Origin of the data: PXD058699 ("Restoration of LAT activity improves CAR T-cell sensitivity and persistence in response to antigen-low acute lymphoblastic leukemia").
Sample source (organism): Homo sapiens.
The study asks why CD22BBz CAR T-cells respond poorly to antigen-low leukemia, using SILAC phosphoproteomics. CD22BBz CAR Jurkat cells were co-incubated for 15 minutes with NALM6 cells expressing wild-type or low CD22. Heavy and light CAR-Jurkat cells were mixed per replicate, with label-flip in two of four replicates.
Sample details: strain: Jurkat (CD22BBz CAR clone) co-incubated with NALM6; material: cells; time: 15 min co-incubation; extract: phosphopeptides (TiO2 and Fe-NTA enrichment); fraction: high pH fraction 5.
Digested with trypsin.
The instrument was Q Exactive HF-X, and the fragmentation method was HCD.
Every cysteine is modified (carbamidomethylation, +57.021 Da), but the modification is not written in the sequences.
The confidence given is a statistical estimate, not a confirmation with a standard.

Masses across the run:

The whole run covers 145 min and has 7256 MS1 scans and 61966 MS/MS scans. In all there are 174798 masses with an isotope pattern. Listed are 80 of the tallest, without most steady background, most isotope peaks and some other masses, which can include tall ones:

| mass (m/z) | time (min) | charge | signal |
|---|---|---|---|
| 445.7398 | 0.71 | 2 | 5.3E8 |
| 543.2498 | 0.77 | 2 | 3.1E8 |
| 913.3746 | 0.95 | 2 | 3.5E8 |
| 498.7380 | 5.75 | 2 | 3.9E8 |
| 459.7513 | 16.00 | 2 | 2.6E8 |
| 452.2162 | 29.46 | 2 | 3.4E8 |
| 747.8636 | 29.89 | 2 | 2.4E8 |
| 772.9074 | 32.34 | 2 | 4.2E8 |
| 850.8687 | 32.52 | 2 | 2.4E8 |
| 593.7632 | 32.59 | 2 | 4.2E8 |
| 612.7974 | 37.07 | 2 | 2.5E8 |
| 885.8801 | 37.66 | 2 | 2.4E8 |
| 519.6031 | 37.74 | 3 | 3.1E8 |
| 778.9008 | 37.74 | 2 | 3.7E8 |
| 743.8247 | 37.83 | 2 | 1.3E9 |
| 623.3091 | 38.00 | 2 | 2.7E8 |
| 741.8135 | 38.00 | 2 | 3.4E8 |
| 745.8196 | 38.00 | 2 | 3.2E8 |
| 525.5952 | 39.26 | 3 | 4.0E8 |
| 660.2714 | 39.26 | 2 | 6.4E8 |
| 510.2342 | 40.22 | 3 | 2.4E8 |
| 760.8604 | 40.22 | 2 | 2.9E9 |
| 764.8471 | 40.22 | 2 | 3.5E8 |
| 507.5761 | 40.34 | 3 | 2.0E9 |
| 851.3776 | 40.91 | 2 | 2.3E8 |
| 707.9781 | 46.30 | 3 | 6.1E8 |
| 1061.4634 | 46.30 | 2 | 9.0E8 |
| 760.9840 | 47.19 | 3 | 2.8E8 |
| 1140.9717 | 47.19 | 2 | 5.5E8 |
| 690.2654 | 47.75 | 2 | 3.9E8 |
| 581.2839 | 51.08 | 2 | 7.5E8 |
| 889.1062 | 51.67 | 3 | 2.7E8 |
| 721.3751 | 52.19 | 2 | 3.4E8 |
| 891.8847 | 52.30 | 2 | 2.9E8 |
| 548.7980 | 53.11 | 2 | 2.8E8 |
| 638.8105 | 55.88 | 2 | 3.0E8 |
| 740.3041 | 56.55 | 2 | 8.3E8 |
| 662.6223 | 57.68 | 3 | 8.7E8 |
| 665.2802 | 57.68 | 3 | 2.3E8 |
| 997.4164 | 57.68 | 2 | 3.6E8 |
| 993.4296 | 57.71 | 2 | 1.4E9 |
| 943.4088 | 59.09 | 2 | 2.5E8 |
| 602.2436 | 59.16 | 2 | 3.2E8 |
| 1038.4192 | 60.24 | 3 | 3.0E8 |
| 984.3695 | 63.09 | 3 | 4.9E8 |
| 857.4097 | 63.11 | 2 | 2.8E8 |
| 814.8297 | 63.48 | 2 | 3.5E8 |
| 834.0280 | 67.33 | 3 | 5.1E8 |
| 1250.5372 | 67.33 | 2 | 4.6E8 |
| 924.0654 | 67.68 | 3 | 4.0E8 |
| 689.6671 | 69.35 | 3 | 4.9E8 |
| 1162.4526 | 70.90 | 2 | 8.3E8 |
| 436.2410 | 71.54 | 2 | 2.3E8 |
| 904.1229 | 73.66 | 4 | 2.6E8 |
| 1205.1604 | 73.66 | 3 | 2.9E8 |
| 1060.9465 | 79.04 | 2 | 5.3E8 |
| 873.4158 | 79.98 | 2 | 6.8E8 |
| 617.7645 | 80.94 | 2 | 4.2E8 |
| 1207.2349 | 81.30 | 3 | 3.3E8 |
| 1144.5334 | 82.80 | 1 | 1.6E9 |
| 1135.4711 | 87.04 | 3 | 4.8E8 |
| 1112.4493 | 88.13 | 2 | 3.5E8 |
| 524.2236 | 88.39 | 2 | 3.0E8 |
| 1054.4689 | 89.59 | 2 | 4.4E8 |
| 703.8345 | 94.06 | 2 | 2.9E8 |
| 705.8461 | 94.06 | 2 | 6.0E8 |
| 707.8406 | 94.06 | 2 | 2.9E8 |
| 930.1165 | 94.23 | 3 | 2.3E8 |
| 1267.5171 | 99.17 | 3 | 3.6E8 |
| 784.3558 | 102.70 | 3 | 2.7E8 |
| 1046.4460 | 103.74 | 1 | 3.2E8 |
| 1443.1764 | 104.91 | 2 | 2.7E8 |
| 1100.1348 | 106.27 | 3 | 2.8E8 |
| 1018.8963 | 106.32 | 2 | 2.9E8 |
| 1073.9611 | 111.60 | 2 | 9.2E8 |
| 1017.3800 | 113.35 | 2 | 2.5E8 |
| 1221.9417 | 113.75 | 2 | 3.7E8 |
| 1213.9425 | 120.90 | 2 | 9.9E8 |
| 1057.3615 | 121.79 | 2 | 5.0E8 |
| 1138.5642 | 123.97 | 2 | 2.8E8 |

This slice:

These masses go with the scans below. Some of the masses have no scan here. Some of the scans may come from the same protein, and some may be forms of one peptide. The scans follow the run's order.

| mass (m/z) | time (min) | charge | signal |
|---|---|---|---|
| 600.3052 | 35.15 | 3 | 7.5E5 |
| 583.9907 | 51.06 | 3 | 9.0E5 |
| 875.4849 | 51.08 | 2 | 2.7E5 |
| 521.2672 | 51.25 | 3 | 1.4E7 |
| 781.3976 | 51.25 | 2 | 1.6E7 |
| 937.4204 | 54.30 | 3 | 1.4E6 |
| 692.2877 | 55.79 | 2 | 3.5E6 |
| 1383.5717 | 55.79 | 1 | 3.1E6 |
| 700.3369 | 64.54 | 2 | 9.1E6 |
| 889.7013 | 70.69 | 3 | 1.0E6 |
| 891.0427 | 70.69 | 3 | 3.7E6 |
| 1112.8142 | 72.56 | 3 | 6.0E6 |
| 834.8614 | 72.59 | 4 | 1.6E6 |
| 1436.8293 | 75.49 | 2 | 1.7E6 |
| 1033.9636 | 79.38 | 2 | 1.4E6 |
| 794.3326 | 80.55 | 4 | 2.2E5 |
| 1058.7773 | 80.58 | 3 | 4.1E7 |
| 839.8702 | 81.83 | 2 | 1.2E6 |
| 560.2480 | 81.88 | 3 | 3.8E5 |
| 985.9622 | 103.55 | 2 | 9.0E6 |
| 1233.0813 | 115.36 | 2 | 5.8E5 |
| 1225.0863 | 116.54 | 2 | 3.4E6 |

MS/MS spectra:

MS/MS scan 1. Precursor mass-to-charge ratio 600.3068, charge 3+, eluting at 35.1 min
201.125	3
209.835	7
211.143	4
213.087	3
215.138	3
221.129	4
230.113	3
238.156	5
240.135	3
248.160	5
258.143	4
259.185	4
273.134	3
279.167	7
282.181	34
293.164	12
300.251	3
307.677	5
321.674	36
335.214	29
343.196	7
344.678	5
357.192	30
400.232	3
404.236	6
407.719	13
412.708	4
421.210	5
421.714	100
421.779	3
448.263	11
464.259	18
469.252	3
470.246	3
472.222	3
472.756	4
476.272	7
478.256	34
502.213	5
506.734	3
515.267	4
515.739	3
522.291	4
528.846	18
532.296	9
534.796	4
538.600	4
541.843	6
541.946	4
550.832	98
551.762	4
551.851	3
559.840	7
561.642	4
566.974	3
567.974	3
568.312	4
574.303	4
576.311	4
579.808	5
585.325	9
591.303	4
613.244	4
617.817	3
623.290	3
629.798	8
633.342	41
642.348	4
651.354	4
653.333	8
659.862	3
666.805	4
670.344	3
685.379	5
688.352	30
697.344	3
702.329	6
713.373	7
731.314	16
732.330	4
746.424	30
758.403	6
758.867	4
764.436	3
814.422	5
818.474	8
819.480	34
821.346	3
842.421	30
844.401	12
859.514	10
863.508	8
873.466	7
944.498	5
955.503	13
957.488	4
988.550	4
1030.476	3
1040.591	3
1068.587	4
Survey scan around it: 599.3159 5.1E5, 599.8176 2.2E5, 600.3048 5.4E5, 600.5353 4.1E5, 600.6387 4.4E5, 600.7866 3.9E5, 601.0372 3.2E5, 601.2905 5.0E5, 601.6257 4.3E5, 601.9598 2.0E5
Ion assignments: 335.21 is y3, 502.21 is y4, 731.31 is y6, 844.40 is y7, 957.49 is y8, 448.26 is b4, 585.33 is b5, 293.16 is b5++, 642.35 is b6, 321.67 is b6++, 713.37 is b7, 357.19 is b7++, 842.42 is b8, 421.71 is b8++, 955.50 is b9, 478.26 is b9++, 1068.59 is b10, 534.80 is b10++, 404.24 is y4-H3PO4, 532.30 is y5-H3PO4, 613.24 is y5-NH3, 633.34 is y6-H3PO4, 746.42 is y7-H3PO4, 859.51 is y8-H3PO4, 470.25 is y8-H2O++, 988.55 is y9-H3PO4, 412.71 is b8-H2O++, 469.25 is b9-H2O++, 576.31 is b11-H2O++, 685.38 is a7, 814.42 is a8, 1040.59 is a10, 215.14 is int IT, 230.11 is int TQ, 343.20 is int ITQ
Call: AR(+6)VDHGAEIITQS(ph)PGR(+6)
Confidence in the match: very strong
Protein: Microtubule-associated protein 2 (MAP2, P11137)

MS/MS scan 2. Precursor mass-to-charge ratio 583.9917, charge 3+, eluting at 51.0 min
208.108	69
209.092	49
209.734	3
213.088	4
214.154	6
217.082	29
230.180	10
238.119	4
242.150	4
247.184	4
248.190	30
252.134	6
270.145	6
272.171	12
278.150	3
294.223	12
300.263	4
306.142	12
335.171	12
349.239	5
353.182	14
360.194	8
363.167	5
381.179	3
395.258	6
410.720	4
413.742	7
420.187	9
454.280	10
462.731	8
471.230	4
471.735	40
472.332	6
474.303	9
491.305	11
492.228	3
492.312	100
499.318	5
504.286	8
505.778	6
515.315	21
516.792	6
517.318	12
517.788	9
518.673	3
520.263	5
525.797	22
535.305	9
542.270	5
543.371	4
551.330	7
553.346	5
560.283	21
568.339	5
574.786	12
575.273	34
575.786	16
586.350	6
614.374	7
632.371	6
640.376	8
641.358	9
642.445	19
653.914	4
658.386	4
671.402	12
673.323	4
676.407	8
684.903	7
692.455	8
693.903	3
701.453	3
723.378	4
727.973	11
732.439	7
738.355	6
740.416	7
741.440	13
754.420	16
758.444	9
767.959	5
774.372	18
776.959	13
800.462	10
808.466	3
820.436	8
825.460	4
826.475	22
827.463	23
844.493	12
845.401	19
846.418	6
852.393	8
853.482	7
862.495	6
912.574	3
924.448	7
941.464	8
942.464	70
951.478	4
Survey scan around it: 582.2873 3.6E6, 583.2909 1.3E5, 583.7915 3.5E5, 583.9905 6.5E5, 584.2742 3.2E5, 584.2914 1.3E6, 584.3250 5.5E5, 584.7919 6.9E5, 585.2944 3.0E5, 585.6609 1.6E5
Ion assignments: 248.19 is y2, 349.24 is y3, 517.32 is y5, 505.78 is y9++, 740.42 is b6, 230.18 is y2-H2O, 499.32 is y5-H2O, 586.35 is y6-H3PO4, 912.57 is y9-H3PO4, 684.90 is y12-H3PO4++, 741.44 is y13-H3PO4++, 776.96 is y14-H3PO4++, 642.45 is b6-H3PO4, 723.38 is b6-NH3, 820.44 is b7-NH3, 410.72 is b7-NH3++, 568.34 is b10-H3PO4++, 551.33 is precursor-H3PO4+++
Call: VAIIR(+6)T(ph)PPK(+4)S(ph)PATPK(+4)
Confidence in the match: strong
Protein: Microtubule-associated protein 2 (MAP2, P11137)

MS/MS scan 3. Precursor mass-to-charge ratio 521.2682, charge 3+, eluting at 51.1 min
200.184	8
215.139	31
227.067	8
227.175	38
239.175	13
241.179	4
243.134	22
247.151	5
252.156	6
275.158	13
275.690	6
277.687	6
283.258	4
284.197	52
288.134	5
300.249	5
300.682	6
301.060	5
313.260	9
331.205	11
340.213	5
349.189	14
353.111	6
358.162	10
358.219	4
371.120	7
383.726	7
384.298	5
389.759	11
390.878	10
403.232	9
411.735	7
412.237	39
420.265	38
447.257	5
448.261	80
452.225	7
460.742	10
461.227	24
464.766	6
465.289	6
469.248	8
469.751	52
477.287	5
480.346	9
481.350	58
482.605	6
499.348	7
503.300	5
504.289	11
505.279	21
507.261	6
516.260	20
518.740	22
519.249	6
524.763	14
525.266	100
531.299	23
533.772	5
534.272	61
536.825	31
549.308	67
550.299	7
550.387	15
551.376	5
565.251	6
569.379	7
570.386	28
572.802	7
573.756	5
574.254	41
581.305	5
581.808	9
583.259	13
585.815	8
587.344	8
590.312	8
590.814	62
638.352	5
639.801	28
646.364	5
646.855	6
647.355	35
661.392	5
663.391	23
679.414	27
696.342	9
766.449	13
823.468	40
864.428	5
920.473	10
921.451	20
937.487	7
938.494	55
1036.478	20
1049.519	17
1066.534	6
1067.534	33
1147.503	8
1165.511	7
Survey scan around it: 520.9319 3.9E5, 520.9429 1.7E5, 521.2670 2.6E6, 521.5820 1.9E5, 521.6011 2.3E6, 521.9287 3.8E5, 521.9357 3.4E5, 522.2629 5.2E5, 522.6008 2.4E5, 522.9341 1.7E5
Ion assignments: 313.26 is y2, 384.30 is y3, 481.35 is y4, 241.18 is y4++, 864.43 is y7, 921.45 is y8, 461.23 is y8++, 1036.48 is y9, 518.74 is y9++, 1165.51 is y10, 583.26 is y10++, 639.80 is y11++, 696.34 is y12++, 284.20 is b3, 275.69 is y5-H3PO4++, 679.41 is y6-H3PO4, 340.21 is y6-H3PO4++, 766.45 is y7-H3PO4, 383.73 is y7-H3PO4++, 823.47 is y8-H3PO4, 412.24 is y8-H3PO4++, 452.23 is y8-H2O++, 938.49 is y9-H3PO4, 469.75 is y9-H3PO4++, 1067.53 is y10-H3PO4, 1147.50 is y10-H2O, 534.27 is y10-H3PO4++, 574.25 is y10-H2O++, 590.81 is y11-H3PO4++, 647.36 is y12-H3PO4++, 215.14 is int LE-CO, 227.18 is int IL, 243.13 is int LE, 358.16 is int LED
Call: GILLEDGSES(ph)PAK(+4)R(+6)
Confidence in the match: very strong
Protein: Retinoblastoma-like protein 2 (RBL2, Q08999)

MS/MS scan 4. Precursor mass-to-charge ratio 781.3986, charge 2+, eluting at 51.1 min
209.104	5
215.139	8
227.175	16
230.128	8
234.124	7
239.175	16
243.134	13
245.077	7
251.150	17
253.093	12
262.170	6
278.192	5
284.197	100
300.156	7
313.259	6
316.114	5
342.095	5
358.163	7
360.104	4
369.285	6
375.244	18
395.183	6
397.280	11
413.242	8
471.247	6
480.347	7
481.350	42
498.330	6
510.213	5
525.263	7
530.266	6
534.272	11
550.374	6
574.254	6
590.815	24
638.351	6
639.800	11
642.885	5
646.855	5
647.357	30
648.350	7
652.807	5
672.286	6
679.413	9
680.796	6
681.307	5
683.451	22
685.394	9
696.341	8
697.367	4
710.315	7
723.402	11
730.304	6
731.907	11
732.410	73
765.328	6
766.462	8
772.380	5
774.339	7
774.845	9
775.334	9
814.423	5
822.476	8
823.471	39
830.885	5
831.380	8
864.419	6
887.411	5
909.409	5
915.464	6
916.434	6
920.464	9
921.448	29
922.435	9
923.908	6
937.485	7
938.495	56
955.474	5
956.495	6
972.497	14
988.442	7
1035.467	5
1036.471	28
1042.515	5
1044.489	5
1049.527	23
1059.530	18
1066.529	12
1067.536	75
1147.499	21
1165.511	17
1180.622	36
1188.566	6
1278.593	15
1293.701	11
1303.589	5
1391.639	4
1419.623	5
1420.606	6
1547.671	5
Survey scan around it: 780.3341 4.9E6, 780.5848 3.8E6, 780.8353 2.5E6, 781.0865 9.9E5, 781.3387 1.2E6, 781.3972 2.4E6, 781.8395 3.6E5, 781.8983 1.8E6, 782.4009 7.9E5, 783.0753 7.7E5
The same neutral mass as scan 3, in a different charge state and at about the same time. Recurring here: scan 3's y2, y4, y7, y8, y9, y10, y11++ and y12++.
Ion assignments: 313.26 is y2, 481.35 is y4, 648.35 is y5, 864.42 is y7, 921.45 is y8, 1036.47 is y9, 1165.51 is y10, 1278.59 is y11, 639.80 is y11++, 696.34 is y12++, 284.20 is b3, 397.28 is b4, 550.37 is y5-H3PO4, 679.41 is y6-H3PO4, 823.47 is y8-H3PO4, 938.50 is y9-H3PO4, 1067.54 is y10-H3PO4, 1147.50 is y10-H2O, 534.27 is y10-H3PO4++, 574.25 is y10-H2O++, 1180.62 is y11-H3PO4, 590.82 is y11-H3PO4++, 1293.70 is y12-H3PO4, 647.36 is y12-H3PO4++, 369.29 is a4, 732.41 is precursor-H3PO4++, 772.38 is precursor-H2O++, 215.14 is int LE-CO, 227.18 is int IL, 243.13 is int LE, 245.08 is int ED, 358.16 is int LED, 471.25 is int LLED
Call: GILLEDGSES(ph)PAK(+4)R(+6)
Confidence in the match: very strong
Protein: Retinoblastoma-like protein 2 (RBL2, Q08999)

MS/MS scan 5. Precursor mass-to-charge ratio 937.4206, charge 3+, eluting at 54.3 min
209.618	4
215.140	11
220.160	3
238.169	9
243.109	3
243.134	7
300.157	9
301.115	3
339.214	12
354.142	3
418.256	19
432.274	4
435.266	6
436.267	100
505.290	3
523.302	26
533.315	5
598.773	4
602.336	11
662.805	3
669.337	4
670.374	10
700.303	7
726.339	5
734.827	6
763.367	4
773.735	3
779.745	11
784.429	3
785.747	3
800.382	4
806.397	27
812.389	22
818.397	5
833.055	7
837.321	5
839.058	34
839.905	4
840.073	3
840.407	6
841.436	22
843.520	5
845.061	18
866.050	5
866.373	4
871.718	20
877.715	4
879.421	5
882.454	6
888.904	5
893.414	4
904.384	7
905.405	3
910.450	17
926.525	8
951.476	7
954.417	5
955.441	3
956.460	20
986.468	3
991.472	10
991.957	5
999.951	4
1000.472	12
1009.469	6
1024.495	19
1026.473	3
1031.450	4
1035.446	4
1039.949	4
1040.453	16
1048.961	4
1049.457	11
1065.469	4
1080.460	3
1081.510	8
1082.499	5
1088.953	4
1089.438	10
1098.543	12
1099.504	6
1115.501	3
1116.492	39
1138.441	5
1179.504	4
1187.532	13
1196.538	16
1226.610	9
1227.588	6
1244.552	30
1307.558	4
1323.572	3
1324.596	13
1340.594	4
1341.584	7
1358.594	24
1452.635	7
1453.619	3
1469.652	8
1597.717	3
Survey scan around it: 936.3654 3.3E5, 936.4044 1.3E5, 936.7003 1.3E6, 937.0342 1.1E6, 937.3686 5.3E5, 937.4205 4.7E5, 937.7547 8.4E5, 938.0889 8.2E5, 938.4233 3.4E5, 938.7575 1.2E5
Ion assignments: 238.17 is y2, 339.21 is y3, 436.27 is y4, 523.30 is y5, 670.37 is y6, 841.44 is y8, 956.46 is y9, 1116.49 is y10, 1187.53 is y11, 1244.55 is y12, 1358.59 is y13, 243.13 is b2, 300.16 is b3, 533.32 is b5, 700.30 is b6, 910.45 is b8, 1024.50 is b9, 1081.51 is b10, 1196.54 is b11, 598.77 is b11++, 1324.60 is b12, 662.81 is b12++, 220.16 is y2-H2O, 418.26 is y4-H2O, 505.29 is y5-H2O, 1340.59 is y13-H2O, 1341.58 is y13-NH3, 734.83 is y14-H2O++, 602.34 is b6-H3PO4, 893.41 is b8-NH3, 926.53 is b9-H3PO4, 1179.50 is b11-NH3, 1226.61 is b12-H3PO4, 1307.56 is b12-NH3, 763.37 is b15-H3PO4++, 215.14 is a2, 882.45 is a8, 243.11 is int QN, 301.12 is int GDQ
Call: LEGAR(+6)S(ph)PLNGDQQNGACDGNFSPTSK(+4)
Confidence in the match: very strong
Protein: Mastermind-like protein 3 (MAML3, Q96JK9)

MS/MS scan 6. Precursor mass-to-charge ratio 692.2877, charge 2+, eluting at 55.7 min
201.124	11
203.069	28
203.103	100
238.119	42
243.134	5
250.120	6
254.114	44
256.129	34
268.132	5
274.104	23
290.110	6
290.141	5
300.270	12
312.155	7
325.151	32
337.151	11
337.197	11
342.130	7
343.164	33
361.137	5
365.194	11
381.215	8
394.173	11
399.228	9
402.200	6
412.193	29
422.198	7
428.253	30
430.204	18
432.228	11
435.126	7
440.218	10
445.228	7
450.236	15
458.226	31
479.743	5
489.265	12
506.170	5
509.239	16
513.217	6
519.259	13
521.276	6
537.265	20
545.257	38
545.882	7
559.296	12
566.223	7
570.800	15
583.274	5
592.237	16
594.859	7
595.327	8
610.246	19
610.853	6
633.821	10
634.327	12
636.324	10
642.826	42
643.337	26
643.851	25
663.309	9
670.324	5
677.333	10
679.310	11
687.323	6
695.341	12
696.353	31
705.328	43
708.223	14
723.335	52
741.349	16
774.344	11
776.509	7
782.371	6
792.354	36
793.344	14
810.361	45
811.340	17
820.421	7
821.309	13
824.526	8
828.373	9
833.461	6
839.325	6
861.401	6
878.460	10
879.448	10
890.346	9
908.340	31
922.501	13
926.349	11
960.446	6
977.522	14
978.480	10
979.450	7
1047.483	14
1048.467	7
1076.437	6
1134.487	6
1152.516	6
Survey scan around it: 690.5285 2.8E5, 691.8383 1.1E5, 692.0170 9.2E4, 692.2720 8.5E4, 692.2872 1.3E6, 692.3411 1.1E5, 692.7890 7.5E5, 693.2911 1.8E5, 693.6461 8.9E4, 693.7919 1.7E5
Ion assignments: 203.10 is y2, 458.23 is y5, 545.26 is y6, 203.07 is b2, 274.10 is b3, 361.14 is b4, 839.33 is b8, 926.35 is b9, 343.16 is y4-H2O, 440.22 is y5-H2O, 708.22 is b7-H2O, 741.35 is b8-H3PO4, 821.31 is b8-H2O, 828.37 is b9-H3PO4, 908.34 is b9-H2O, 1076.44 is b11-H2O, 238.12 is int SPA-H2O, 256.13 is int SPA, 399.23 is int PTIS
Call: SDASS(ph)PTISPASSP
Confidence in the match: strong
Protein: Krueppel-like factor 13 (KLF13, Q9Y2Y9)

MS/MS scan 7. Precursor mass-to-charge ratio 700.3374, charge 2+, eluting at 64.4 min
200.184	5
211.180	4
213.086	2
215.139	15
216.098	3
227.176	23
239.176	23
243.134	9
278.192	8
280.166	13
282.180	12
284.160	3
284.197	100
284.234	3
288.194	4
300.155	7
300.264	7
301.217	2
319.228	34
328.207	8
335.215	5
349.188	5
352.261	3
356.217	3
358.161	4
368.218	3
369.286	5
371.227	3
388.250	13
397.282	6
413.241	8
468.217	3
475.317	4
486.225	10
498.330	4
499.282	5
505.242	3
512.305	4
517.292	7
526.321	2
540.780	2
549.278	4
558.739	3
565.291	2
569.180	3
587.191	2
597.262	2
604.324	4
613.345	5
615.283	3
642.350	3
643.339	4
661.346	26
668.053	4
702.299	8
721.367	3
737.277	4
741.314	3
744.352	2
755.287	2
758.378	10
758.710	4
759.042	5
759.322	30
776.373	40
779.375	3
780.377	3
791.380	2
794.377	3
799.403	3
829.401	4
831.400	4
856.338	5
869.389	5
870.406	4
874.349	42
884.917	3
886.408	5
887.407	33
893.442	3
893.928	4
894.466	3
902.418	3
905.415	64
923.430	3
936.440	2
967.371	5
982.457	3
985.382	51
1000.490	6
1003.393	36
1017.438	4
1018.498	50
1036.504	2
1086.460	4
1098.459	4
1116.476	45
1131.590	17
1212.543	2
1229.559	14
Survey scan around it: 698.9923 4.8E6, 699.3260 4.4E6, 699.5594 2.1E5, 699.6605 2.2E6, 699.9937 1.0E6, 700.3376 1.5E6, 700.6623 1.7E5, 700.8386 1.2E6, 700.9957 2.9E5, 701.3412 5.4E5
Compared with scan 4, this peptide measures about 162.12 Da lighter. Shared peaks include scan 4's b3 and b4. Shifted by that mass: that scan's y4 to 319.23 (y3 here), y5 to 486.23 (y4 here), y7 to 702.30 (y6 here), y8 to 759.32 (y7 here), y9 to 874.35 (y8 here).
Ion assignments: 319.23 is y3, 486.23 is y4, 702.30 is y6, 759.32 is y7, 874.35 is y8, 1003.39 is y9, 1116.48 is y10, 558.74 is y10++, 1229.56 is y11, 615.28 is y11++, 284.20 is b3, 397.28 is b4, 526.32 is b5, 301.22 is y3-H2O, 388.25 is y4-H3PO4, 468.22 is y4-H2O, 517.29 is y5-H3PO4, 597.26 is y5-H2O, 604.32 is y6-H3PO4, 661.35 is y7-H3PO4, 741.31 is y7-H2O, 776.37 is y8-H3PO4, 856.34 is y8-H2O, 905.42 is y9-H3PO4, 985.38 is y9-H2O, 1018.50 is y10-H3PO4, 1098.46 is y10-H2O, 1131.59 is y11-H3PO4, 1212.54 is y11-NH3, 369.29 is a4, 498.33 is a5, 215.14 is int LE-CO, 227.18 is int IL, 243.13 is int LE, 356.22 is int LLE, 358.16 is int LED
Call: GILLEDGSES(ph)PAK(+4)
Confidence in the match: very strong
Protein: Retinoblastoma-like protein 2 (RBL2, Q08999)

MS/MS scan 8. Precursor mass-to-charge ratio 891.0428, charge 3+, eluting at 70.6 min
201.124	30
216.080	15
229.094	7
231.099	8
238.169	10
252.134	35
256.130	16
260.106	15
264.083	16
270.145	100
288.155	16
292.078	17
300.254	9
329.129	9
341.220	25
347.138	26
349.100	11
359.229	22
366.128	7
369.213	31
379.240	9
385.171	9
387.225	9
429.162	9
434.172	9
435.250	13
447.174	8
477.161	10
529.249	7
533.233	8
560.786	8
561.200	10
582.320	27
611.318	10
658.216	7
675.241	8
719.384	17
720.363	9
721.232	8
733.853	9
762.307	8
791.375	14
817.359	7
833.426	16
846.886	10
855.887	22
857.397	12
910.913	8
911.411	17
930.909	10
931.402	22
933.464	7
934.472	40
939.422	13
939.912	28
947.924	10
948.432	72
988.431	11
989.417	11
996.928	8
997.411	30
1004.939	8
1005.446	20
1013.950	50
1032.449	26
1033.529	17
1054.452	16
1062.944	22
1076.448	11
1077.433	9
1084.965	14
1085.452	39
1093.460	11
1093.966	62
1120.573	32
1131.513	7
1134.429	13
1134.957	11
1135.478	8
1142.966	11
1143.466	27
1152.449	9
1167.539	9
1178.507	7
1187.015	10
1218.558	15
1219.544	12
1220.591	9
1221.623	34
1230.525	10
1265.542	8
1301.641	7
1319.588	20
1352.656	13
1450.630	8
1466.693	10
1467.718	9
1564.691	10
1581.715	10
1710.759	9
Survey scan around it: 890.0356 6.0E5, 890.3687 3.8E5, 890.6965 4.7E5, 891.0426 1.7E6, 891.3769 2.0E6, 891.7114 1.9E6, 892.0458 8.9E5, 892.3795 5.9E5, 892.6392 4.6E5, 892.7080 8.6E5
Ion assignments: 238.17 is y2, 533.23 is y4, 817.36 is y6, 931.40 is y7, 1032.45 is y8, 1131.51 is y9, 1218.56 is y10, 1319.59 is y11, 1450.63 is y12, 1564.69 is y13, 997.41 is y17++, 1062.94 is y18++, 1142.97 is y19++, 201.12 is b2, 288.16 is b3, 387.23 is b4, 435.25 is y4-H3PO4, 582.32 is y5-H3PO4, 719.38 is y6-H3PO4, 833.43 is y7-H3PO4, 934.47 is y8-H3PO4, 1033.53 is y9-H3PO4, 1120.57 is y10-H3PO4, 560.79 is y10-H3PO4++, 1221.62 is y11-H3PO4, 611.32 is y11-H3PO4++, 1352.66 is y12-H3PO4, 1466.69 is y13-H3PO4, 733.85 is y13-H3PO4++, 1581.72 is y14-H3PO4, 791.38 is y14-H3PO4++, 1710.76 is y15-H3PO4, 855.89 is y15-H3PO4++, 948.43 is y17-H3PO4++, 988.43 is y17-H2O++, 1013.95 is y18-H3PO4++, 1093.97 is y19-H3PO4++, 1134.43 is y19-NH3++, 1187.02 is y21-H3PO4++, 1230.53 is y22-H3PO4++, 270.15 is b3-H2O, 369.21 is b4-H2O, 529.25 is b5-H2O, 359.23 is a4, 260.11 is int VC, 264.08 is int CM-CO, 292.08 is int CM, 329.13 is int SVC-H2O, 347.14 is int SVC, 349.10 is int CMG, 434.17 is int SSVC, 477.16 is int CMGQ, 1143.47 is y19++ isotope
Call: LSSVCMGQEDNMTSVTNHFS(ph)QSK(+4)
Confidence in the match: weak
Runners-up: LSSVCMGQEDNMTSVTNHFSQS(ph)K(+4) - very weak
The fragments leave the site open.
Protein: E3 ubiquitin-protein ligase RAD18 (RAD18, Q9NS91)

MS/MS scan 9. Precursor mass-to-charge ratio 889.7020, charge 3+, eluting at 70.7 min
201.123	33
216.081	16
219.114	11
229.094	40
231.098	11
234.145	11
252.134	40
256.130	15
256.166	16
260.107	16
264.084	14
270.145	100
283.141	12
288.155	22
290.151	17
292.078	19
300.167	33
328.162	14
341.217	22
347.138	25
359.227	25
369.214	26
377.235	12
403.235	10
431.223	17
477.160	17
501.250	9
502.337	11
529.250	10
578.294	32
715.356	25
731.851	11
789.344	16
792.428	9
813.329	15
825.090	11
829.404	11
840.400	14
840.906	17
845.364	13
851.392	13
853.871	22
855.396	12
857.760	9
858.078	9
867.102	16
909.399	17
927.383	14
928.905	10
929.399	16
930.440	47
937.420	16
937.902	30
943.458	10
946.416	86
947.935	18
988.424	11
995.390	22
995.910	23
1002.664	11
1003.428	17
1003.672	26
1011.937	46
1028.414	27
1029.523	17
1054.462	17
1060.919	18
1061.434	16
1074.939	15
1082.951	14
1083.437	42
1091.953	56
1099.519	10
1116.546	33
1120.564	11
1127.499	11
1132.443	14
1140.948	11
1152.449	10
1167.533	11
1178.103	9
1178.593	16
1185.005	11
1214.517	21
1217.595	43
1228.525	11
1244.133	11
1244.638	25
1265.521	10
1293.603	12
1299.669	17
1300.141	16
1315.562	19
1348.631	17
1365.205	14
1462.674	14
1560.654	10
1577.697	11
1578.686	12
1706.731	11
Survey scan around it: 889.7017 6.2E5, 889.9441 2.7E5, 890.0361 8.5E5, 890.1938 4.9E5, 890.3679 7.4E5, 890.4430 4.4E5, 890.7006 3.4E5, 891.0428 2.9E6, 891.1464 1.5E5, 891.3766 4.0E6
Ion assignments: 234.15 is y2, 813.33 is y6, 927.38 is y7, 1028.41 is y8, 1127.50 is y9, 1214.52 is y10, 1315.56 is y11, 1560.65 is y13, 995.39 is y17++, 1060.92 is y18++, 1140.95 is y19++, 201.12 is b2, 288.16 is b3, 431.22 is y4-H3PO4, 578.29 is y5-H3PO4, 715.36 is y6-H3PO4, 829.40 is y7-H3PO4, 930.44 is y8-H3PO4, 1029.52 is y9-H3PO4, 1116.55 is y10-H3PO4, 1217.60 is y11-H3PO4, 1348.63 is y12-H3PO4, 1462.67 is y13-H3PO4, 731.85 is y13-H3PO4++, 1577.70 is y14-H3PO4, 789.34 is y14-H3PO4++, 1706.73 is y15-H3PO4, 853.87 is y15-H3PO4++, 946.42 is y17-H3PO4++, 1011.94 is y18-H3PO4++, 1091.95 is y19-H3PO4++, 1132.44 is y19-NH3++, 1185.01 is y21-H3PO4++, 1228.53 is y22-H3PO4++, 270.15 is b3-H2O, 369.21 is b4-H2O, 529.25 is b5-H2O, 845.36 is b8-H2O, 1061.43 is b19-NH3++, 260.11 is int VC, 264.08 is int CM-CO, 292.08 is int CM, 347.14 is int SVC, 477.16 is int CMGQ
Call: LSSVCMGQEDNMTSVTNHFS(ph)QSK
Confidence in the match: strong
Runners-up: LSSVCMGQEDNMTSVTNHFSQS(ph)K - very weak
The fragments leave the site open.
Protein: E3 ubiquitin-protein ligase RAD18 (RAD18, Q9NS91)

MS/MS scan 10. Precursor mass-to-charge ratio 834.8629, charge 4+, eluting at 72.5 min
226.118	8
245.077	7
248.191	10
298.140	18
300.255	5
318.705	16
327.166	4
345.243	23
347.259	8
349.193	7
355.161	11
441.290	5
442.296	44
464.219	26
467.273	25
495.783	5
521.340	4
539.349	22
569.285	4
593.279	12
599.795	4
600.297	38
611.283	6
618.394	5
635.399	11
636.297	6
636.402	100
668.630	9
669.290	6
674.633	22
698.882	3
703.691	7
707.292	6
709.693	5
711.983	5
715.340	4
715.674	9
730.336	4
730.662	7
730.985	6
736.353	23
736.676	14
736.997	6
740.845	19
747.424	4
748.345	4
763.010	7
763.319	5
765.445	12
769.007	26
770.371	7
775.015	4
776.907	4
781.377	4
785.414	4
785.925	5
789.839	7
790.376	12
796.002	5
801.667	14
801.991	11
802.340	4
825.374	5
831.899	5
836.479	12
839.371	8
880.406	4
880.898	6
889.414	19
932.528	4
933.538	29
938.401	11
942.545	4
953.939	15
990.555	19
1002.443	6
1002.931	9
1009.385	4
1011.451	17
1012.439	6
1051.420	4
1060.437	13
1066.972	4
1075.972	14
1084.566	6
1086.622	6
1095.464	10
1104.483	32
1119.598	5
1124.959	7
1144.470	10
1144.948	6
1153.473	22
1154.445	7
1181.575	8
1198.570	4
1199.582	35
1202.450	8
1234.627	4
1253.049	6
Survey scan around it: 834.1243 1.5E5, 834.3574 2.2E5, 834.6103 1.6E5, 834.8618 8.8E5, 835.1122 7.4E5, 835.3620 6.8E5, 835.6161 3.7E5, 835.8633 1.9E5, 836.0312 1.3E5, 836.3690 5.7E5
Ion assignments: 248.19 is y2, 345.24 is y3, 442.30 is y4, 539.35 is y5, 636.40 is y6, 318.71 is y6++, 765.45 is y7, 836.48 is y8, 933.54 is y9, 467.27 is y9++, 990.56 is y10, 495.78 is y10++, 1119.60 is y11, 1234.63 is y12, 349.19 is b3, 464.22 is b4, 611.28 is b5, 1084.57 is b9, 1199.58 is b10, 600.30 is b10++, 789.84 is b13++, 839.37 is b14++, 1202.45 is b20++, 781.38 is y15-H3PO4++, 593.28 is b5-H2O, 790.38 is b7-NH3, 1181.58 is b10-H2O, 740.85 is b13-H3PO4++, 938.40 is b16-H3PO4++, 1002.93 is b17-H3PO4++, 1060.44 is b18-H3PO4++, 1124.96 is b19-H3PO4++, 1153.47 is b20-H3PO4++, 226.12 is int GPA, 245.08 is int DE, 298.14 is int PAE, 355.16 is int EGPA
Call: R(+6)ADDFPVR(+6)DDPS(ph)DVT(ph)DEDEGPAEPPPPPK(+4)
Confidence in the match: very strong
Protein: Rab-like protein 6 (RABL6, Q3YEC7)

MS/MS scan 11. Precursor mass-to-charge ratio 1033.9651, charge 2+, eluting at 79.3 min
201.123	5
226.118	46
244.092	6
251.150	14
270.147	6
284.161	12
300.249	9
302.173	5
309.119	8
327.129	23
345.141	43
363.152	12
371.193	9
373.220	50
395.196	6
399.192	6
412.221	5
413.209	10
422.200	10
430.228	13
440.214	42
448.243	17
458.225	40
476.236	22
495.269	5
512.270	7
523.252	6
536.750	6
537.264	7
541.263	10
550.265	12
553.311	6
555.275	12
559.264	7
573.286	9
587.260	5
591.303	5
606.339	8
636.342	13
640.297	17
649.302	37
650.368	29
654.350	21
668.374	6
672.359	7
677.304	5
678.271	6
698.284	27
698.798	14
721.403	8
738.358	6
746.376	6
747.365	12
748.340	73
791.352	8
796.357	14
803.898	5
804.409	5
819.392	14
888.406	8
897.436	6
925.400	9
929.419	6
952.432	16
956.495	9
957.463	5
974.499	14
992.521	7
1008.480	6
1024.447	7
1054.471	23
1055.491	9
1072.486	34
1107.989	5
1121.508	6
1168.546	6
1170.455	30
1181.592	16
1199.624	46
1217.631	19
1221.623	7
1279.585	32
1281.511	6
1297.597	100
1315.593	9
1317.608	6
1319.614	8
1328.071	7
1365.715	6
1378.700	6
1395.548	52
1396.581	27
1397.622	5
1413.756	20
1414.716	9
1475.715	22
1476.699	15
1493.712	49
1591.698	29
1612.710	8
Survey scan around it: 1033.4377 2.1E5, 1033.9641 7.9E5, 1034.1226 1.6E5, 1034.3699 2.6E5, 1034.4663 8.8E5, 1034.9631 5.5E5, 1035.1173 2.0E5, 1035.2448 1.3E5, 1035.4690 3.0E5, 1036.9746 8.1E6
Ion assignments: 373.22 is y3, 748.34 is y6, 819.39 is y7, 1170.46 is y10, 1395.55 is y12, 698.28 is y12++, 1591.70 is y14, 796.36 is y14++, 363.15 is b4, 476.24 is b5, 573.29 is b6, 672.36 is b7, 1319.61 is b13, 553.31 is y5-H3PO4, 650.37 is y6-H3PO4, 721.40 is y7-H3PO4, 888.41 is y8-H3PO4, 1072.49 is y10-H3PO4, 536.75 is y10-H3PO4++, 1281.51 is y11-NH3, 1297.60 is y12-H3PO4, 649.30 is y12-H3PO4++, 1493.71 is y14-H3PO4, 747.37 is y14-H3PO4++, 803.90 is y15-H3PO4++, 244.09 is b3-H2O, 345.14 is b4-H2O, 458.23 is b5-H2O, 555.28 is b6-H2O, 654.35 is b7-H2O, 1221.62 is b13-H3PO4, 448.24 is a5, 226.12 is int PQ, 284.16 is int STL-H2O, 302.17 is int STL
Call: SSSTLPVPQPSS(ph)APPT(ph)PTR
Confidence in the match: strong
Runners-up: SSSTLPVPQPS(ph)SAPPT(ph)PTR - very weak
The fragments leave the site open.
Protein: Retinoblastoma-like protein 2 (RBL2, Q08999)

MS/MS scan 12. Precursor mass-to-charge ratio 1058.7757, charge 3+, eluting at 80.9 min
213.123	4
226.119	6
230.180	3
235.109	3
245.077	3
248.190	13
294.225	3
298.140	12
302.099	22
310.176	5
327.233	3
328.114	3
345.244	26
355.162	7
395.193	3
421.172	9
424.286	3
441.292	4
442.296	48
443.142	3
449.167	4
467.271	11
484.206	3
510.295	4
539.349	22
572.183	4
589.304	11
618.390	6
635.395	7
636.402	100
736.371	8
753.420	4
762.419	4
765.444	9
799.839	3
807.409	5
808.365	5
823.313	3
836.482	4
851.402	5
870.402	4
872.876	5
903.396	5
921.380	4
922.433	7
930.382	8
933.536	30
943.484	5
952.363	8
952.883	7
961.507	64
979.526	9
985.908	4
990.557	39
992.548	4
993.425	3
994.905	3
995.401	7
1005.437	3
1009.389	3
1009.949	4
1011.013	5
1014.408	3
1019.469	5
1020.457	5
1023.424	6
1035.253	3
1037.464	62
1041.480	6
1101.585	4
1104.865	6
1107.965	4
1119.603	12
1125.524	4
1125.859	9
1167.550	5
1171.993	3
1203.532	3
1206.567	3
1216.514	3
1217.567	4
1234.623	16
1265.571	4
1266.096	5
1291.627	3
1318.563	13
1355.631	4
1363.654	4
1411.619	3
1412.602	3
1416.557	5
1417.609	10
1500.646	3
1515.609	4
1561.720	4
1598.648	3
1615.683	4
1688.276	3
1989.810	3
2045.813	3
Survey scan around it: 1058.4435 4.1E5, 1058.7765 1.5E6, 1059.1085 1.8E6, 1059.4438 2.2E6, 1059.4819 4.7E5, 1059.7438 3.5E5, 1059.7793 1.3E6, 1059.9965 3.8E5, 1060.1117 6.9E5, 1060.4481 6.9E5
Against scan 10, this peptide measures about 162.12 Da lighter. Recurring here: scan 10's y6, y7, y8, y9, y9++, y10, y11 and y12. Moved by the same mass: scan 10's b4 to 302.10 (b3 here), b5 to 449.17 (b4 here), b9 to 922.43 (b8 here), b10 to 1037.46 (b9 here).
Ion assignments: 248.19 is y2, 345.24 is y3, 442.30 is y4, 539.35 is y5, 636.40 is y6, 765.44 is y7, 836.48 is y8, 933.54 is y9, 467.27 is y9++, 990.56 is y10, 1119.60 is y11, 1234.62 is y12, 302.10 is b3, 449.17 is b4, 807.41 is b7, 922.43 is b8, 1037.46 is b9, 1515.61 is b13, 230.18 is y2-H2O, 327.23 is y3-H2O, 424.29 is y4-H2O, 1101.59 is y11-H2O, 1561.72 is y15-H3PO4, 1203.53 is b11-H3PO4, 1318.56 is b12-H3PO4, 1598.65 is b14-H3PO4, 421.17 is a4, 226.12 is int GPA, 245.08 is int DE, 298.14 is int PAE, 328.11 is int DDP, 355.16 is int EGPA, 395.19 is int PAEP, 589.30 is int PVR(+6)DD
Call: ADDFPVR(+6)DDPS(ph)DVT(ph)DEDEGPAEPPPPPK(+4)
Confidence in the match: very strong
Protein: Rab-like protein 6 (RABL6, Q3YEC7)

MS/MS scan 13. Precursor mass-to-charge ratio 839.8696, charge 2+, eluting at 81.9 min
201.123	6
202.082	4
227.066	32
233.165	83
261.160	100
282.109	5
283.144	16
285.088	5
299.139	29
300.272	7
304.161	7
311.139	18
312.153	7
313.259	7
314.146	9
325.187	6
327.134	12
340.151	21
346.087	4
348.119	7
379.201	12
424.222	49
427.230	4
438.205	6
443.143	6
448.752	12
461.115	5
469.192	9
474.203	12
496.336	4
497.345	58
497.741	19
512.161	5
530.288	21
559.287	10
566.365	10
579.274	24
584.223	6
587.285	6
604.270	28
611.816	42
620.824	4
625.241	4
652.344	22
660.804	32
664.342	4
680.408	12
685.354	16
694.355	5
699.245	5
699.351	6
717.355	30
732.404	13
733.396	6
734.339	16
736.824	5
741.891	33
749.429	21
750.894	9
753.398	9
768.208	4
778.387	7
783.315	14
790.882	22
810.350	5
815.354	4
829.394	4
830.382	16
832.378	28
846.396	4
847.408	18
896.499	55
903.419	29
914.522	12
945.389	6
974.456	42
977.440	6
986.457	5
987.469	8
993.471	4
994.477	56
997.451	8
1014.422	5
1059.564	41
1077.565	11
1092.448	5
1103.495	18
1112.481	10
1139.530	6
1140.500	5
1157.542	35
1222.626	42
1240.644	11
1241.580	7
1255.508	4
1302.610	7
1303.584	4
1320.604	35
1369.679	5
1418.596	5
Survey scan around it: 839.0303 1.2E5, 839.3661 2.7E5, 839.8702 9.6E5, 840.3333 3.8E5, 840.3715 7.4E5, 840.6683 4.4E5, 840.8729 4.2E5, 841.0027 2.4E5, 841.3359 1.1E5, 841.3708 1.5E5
Ion assignments: 313.26 is y2, 497.35 is y4, 664.34 is y5, 778.39 is y6, 945.39 is y7, 1092.45 is y8, 1255.51 is y9, 1418.60 is y10, 783.32 is y11++, 261.16 is b2, 424.22 is b3, 587.29 is b4, 566.37 is y5-H3PO4, 680.41 is y6-H3PO4, 847.41 is y7-H3PO4, 994.48 is y8-H3PO4, 497.74 is y8-H3PO4++, 1157.54 is y9-H3PO4, 579.27 is y9-H3PO4++, 1320.60 is y10-H3PO4, 660.80 is y10-H3PO4++, 734.34 is y11-H3PO4++, 233.17 is a2, 790.88 is precursor-H3PO4++, 474.20 is int FYY
Call: IFYYFS(ph)NS(ph)PSK(+4)R(+6)
Confidence in the match: very strong
Protein: Retinoblastoma-like protein 2 (RBL2, Q08999)

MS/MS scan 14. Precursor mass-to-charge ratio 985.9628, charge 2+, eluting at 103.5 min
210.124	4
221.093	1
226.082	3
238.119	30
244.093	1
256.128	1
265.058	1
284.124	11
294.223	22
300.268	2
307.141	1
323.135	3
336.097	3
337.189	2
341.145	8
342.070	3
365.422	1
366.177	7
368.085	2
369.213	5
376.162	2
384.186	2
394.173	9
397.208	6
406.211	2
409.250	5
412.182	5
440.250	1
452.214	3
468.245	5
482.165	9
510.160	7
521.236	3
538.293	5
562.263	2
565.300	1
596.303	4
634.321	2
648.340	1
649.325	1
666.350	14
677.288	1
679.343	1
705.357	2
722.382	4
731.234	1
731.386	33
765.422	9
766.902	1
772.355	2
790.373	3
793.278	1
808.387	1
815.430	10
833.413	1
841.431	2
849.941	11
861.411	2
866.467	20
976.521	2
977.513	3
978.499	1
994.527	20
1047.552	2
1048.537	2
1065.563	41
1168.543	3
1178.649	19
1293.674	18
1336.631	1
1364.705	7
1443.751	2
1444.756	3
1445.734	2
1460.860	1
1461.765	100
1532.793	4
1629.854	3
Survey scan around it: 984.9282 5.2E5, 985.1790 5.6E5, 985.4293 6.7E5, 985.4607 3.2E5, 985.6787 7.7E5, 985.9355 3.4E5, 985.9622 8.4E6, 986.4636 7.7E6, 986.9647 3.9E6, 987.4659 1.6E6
Ion assignments: 294.22 is y2, 409.25 is y3, 538.29 is y4, 666.35 is y5, 765.42 is y6, 866.47 is y7, 994.53 is y8, 1065.56 is y9, 1178.65 is y10, 1293.67 is y11, 1364.71 is y12, 1461.77 is y13, 731.39 is y13++, 1532.79 is y14, 766.90 is y14++, 1629.85 is y15, 815.43 is y15++, 342.07 is b3, 510.16 is b5, 793.28 is b8, 648.34 is y5-H2O, 649.33 is y5-NH3, 976.52 is y8-H2O, 1047.55 is y9-H2O, 1048.54 is y9-NH3, 1443.75 is y13-H2O, 722.38 is y13-H2O++, 849.94 is y16-H3PO4++, 244.09 is b3-H3PO4, 341.15 is b4-H3PO4, 412.18 is b5-H3PO4, 808.39 is b9-H3PO4, 482.17 is a5, 265.06 is int S(ph)P, 284.12 is int PAD, 336.10 is int S(ph)PA, 337.19 is int PAPA, 397.21 is int PADI, 452.21 is int PAPAD, 468.25 is int PADIA, 565.30 is int PAPADI, 596.30 is int PADIAQ, 1444.76 is y13-H2O isotope
Call: SSS(ph)PAPADIAQTVQEDLR(+6)
Confidence in the match: strong
Protein: Ras GTPase-activating protein-binding protein 1 (G3BP1, Q13283)

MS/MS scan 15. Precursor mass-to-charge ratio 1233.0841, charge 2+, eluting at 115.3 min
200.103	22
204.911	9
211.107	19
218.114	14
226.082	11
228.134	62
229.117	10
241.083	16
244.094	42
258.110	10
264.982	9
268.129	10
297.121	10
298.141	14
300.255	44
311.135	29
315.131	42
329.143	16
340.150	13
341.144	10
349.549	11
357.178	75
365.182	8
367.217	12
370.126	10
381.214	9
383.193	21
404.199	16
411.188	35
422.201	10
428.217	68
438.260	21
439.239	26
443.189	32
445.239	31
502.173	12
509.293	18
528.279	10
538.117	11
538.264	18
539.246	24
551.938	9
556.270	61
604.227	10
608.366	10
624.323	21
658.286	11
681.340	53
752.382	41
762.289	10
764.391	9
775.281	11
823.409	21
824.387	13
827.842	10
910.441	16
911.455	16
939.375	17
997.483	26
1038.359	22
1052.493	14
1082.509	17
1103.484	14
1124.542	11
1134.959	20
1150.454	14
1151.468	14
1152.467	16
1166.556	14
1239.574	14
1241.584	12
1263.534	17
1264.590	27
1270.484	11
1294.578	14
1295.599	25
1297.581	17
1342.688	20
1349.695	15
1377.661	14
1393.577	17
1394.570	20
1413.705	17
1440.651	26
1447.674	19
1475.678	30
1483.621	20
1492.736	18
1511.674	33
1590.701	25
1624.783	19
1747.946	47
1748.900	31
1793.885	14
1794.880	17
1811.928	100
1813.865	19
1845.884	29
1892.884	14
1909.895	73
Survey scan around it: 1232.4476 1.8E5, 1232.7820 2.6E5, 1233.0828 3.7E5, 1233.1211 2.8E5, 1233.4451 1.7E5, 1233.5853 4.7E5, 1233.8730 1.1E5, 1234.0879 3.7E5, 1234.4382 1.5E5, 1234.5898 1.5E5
Ion assignments: 1440.65 is y12, 1511.67 is y13, 1624.78 is y14, 1909.90 is y17, 228.13 is b2, 357.18 is b3, 428.22 is b4, 556.27 is b5, 1342.69 is y12-H3PO4, 1413.71 is y13-H3PO4, 1447.67 is y13-CH4SO, 1811.93 is y17-H3PO4, 1892.88 is y17-NH3, 211.11 is b2-NH3, 340.15 is b3-NH3, 411.19 is b4-NH3, 538.26 is b5-H2O, 539.25 is b5-NH3, 823.41 is b8-H2O, 824.39 is b8-NH3, 910.44 is b17-H3PO4++, 528.28 is a5, 297.12 is int NEA-H2O, 311.14 is int EAQ-H2O, 315.13 is int NEA, 329.14 is int EAQ, 443.19 is int NEAQ
Call: LNEAQPSTIATSM(ox)R(+6)DS(ph)LIDSLT
Confidence in the match: weak
Runners-up: LNEAQPSTIATS(ph)M(ox)R(+6)DSLIDSLT - very weak; LNEAQPSTIAT(ph)SM(ox)R(+6)DSLIDSLT - very weak; LNEAQPSTIATSM(ox)R(+6)DSLIDS(ph)LT - very weak
The fragments leave the site open.
Protein: Eukaryotic translation initiation factor 6 (EIF6, P56537)

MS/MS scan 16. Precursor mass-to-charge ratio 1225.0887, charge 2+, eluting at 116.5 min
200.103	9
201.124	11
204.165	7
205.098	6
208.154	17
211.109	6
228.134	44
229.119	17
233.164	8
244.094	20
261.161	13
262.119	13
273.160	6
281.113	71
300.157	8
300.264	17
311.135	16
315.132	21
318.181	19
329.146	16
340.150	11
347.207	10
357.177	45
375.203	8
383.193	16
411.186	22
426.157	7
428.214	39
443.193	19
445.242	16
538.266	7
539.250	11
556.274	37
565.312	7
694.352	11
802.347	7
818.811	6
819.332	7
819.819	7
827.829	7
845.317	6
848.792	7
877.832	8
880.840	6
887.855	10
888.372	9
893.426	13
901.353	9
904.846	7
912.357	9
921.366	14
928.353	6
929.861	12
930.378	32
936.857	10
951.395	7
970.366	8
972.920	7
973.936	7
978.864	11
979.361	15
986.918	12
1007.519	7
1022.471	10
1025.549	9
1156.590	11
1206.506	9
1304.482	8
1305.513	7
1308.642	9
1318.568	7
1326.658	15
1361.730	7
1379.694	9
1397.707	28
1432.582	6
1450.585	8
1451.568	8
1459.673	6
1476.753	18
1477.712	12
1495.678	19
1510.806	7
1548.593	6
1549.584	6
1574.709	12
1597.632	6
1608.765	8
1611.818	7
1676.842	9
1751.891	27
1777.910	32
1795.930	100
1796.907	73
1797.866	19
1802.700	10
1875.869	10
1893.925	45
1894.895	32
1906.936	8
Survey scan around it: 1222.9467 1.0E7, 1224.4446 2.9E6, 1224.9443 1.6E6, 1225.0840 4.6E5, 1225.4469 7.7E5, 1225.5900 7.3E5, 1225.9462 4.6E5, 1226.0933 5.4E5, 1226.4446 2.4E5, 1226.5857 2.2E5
Ion assignments: 1025.55 is y9, 1156.59 is y10, 1495.68 is y13, 1608.77 is y14, 228.13 is b2, 357.18 is b3, 428.21 is b4, 556.27 is b5, 1397.71 is y13-H3PO4, 1611.82 is y15-H3PO4, 1795.93 is y17-H3PO4, 1875.87 is y17-H2O, 211.11 is b2-NH3, 340.15 is b3-NH3, 411.19 is b4-NH3, 538.27 is b5-H2O, 539.25 is b5-NH3, 1007.52 is b10-H2O, 311.14 is int EAQ-H2O, 315.13 is int NEA, 329.15 is int EAQ
Call: LNEAQPSTIATS(ph)MR(+6)DSLIDSLT
Confidence in the match: moderate
Runners-up: LNEAQPSTIAT(ph)SMR(+6)DSLIDSLT - very weak
The fragments leave the site open.
Protein: Eukaryotic translation initiation factor 6 (EIF6, P56537)

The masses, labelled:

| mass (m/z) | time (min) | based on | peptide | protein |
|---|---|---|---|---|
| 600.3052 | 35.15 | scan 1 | AR(+6)VDHGAEIITQS(ph)PGR(+6) | MAP2 |
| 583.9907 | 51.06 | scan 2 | VAIIR(+6)T(ph)PPK(+4)S(ph)PATPK(+4) | MAP2 |
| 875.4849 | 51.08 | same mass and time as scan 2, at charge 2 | VAIIR(+6)T(ph)PPK(+4)S(ph)PATPK(+4) | MAP2 |
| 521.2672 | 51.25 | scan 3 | GILLEDGSES(ph)PAK(+4)R(+6) | RBL2 |
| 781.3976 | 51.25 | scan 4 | GILLEDGSES(ph)PAK(+4)R(+6) | RBL2 |
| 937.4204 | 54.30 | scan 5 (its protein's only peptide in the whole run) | LEGAR(+6)S(ph)PLNGDQQNGACDGNFSPTSK(+4) | MAML3 (rests on one peptide) |
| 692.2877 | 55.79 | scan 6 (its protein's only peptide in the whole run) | SDASS(ph)PTISPASSP | KLF13 (rests on one peptide) |
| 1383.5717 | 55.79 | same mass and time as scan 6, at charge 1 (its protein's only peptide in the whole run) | SDASS(ph)PTISPASSP | KLF13 (rests on one peptide) |
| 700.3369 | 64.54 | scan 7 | GILLEDGSES(ph)PAK(+4) | RBL2 |
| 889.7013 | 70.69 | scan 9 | LSSVCMGQEDNMTSVTNHFS(ph)QSK (site uncertain) | RAD18 |
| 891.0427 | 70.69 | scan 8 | LSSVCMGQEDNMTSVTNHFS(ph)QSK(+4) (site uncertain) | RAD18 |
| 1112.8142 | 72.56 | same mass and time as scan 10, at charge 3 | R(+6)ADDFPVR(+6)DDPS(ph)DVT(ph)DEDEGPAEPPPPPK(+4) | RABL6 |
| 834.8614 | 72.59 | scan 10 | R(+6)ADDFPVR(+6)DDPS(ph)DVT(ph)DEDEGPAEPPPPPK(+4) | RABL6 |
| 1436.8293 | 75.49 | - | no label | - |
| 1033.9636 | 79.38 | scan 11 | SSSTLPVPQPSS(ph)APPT(ph)PTR (site uncertain) | RBL2 |
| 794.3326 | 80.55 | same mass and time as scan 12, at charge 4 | ADDFPVR(+6)DDPS(ph)DVT(ph)DEDEGPAEPPPPPK(+4) | RABL6 |
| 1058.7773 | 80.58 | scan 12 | ADDFPVR(+6)DDPS(ph)DVT(ph)DEDEGPAEPPPPPK(+4) | RABL6 |
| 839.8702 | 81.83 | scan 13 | IFYYFS(ph)NS(ph)PSK(+4)R(+6) | RBL2 |
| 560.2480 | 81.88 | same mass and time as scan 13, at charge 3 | IFYYFS(ph)NS(ph)PSK(+4)R(+6) | RBL2 |
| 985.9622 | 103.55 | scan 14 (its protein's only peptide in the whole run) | SSS(ph)PAPADIAQTVQEDLR(+6) | G3BP1 (rests on one peptide) |
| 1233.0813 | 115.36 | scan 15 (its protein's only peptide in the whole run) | LNEAQPSTIATSM(ox)R(+6)DS(ph)LIDSLT (site uncertain) | EIF6 (rests on one peptide) |
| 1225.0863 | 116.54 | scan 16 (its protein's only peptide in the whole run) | LNEAQPSTIATS(ph)MR(+6)DSLIDSLT (site uncertain) | EIF6 (rests on one peptide) |

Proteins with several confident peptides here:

- Scans 1 and 2: 2 peptides of Microtubule-associated protein 2 (MAP2, P11137). These scans cover residues 1644-1658 and 1770-1785 of its 1827 residues.
- Scans 3, 4, 7, 11 and 13: 4 peptides of Retinoblastoma-like protein 2 (RBL2, Q08999). These scans cover residues 971-989, 1073-1084 and 1103-1116 of its 1139 residues.
- Scans 10 and 12: 2 peptides of Rab-like protein 6 (RABL6, Q3YEC7). These scans cover residues 585-613 of its 729 residues.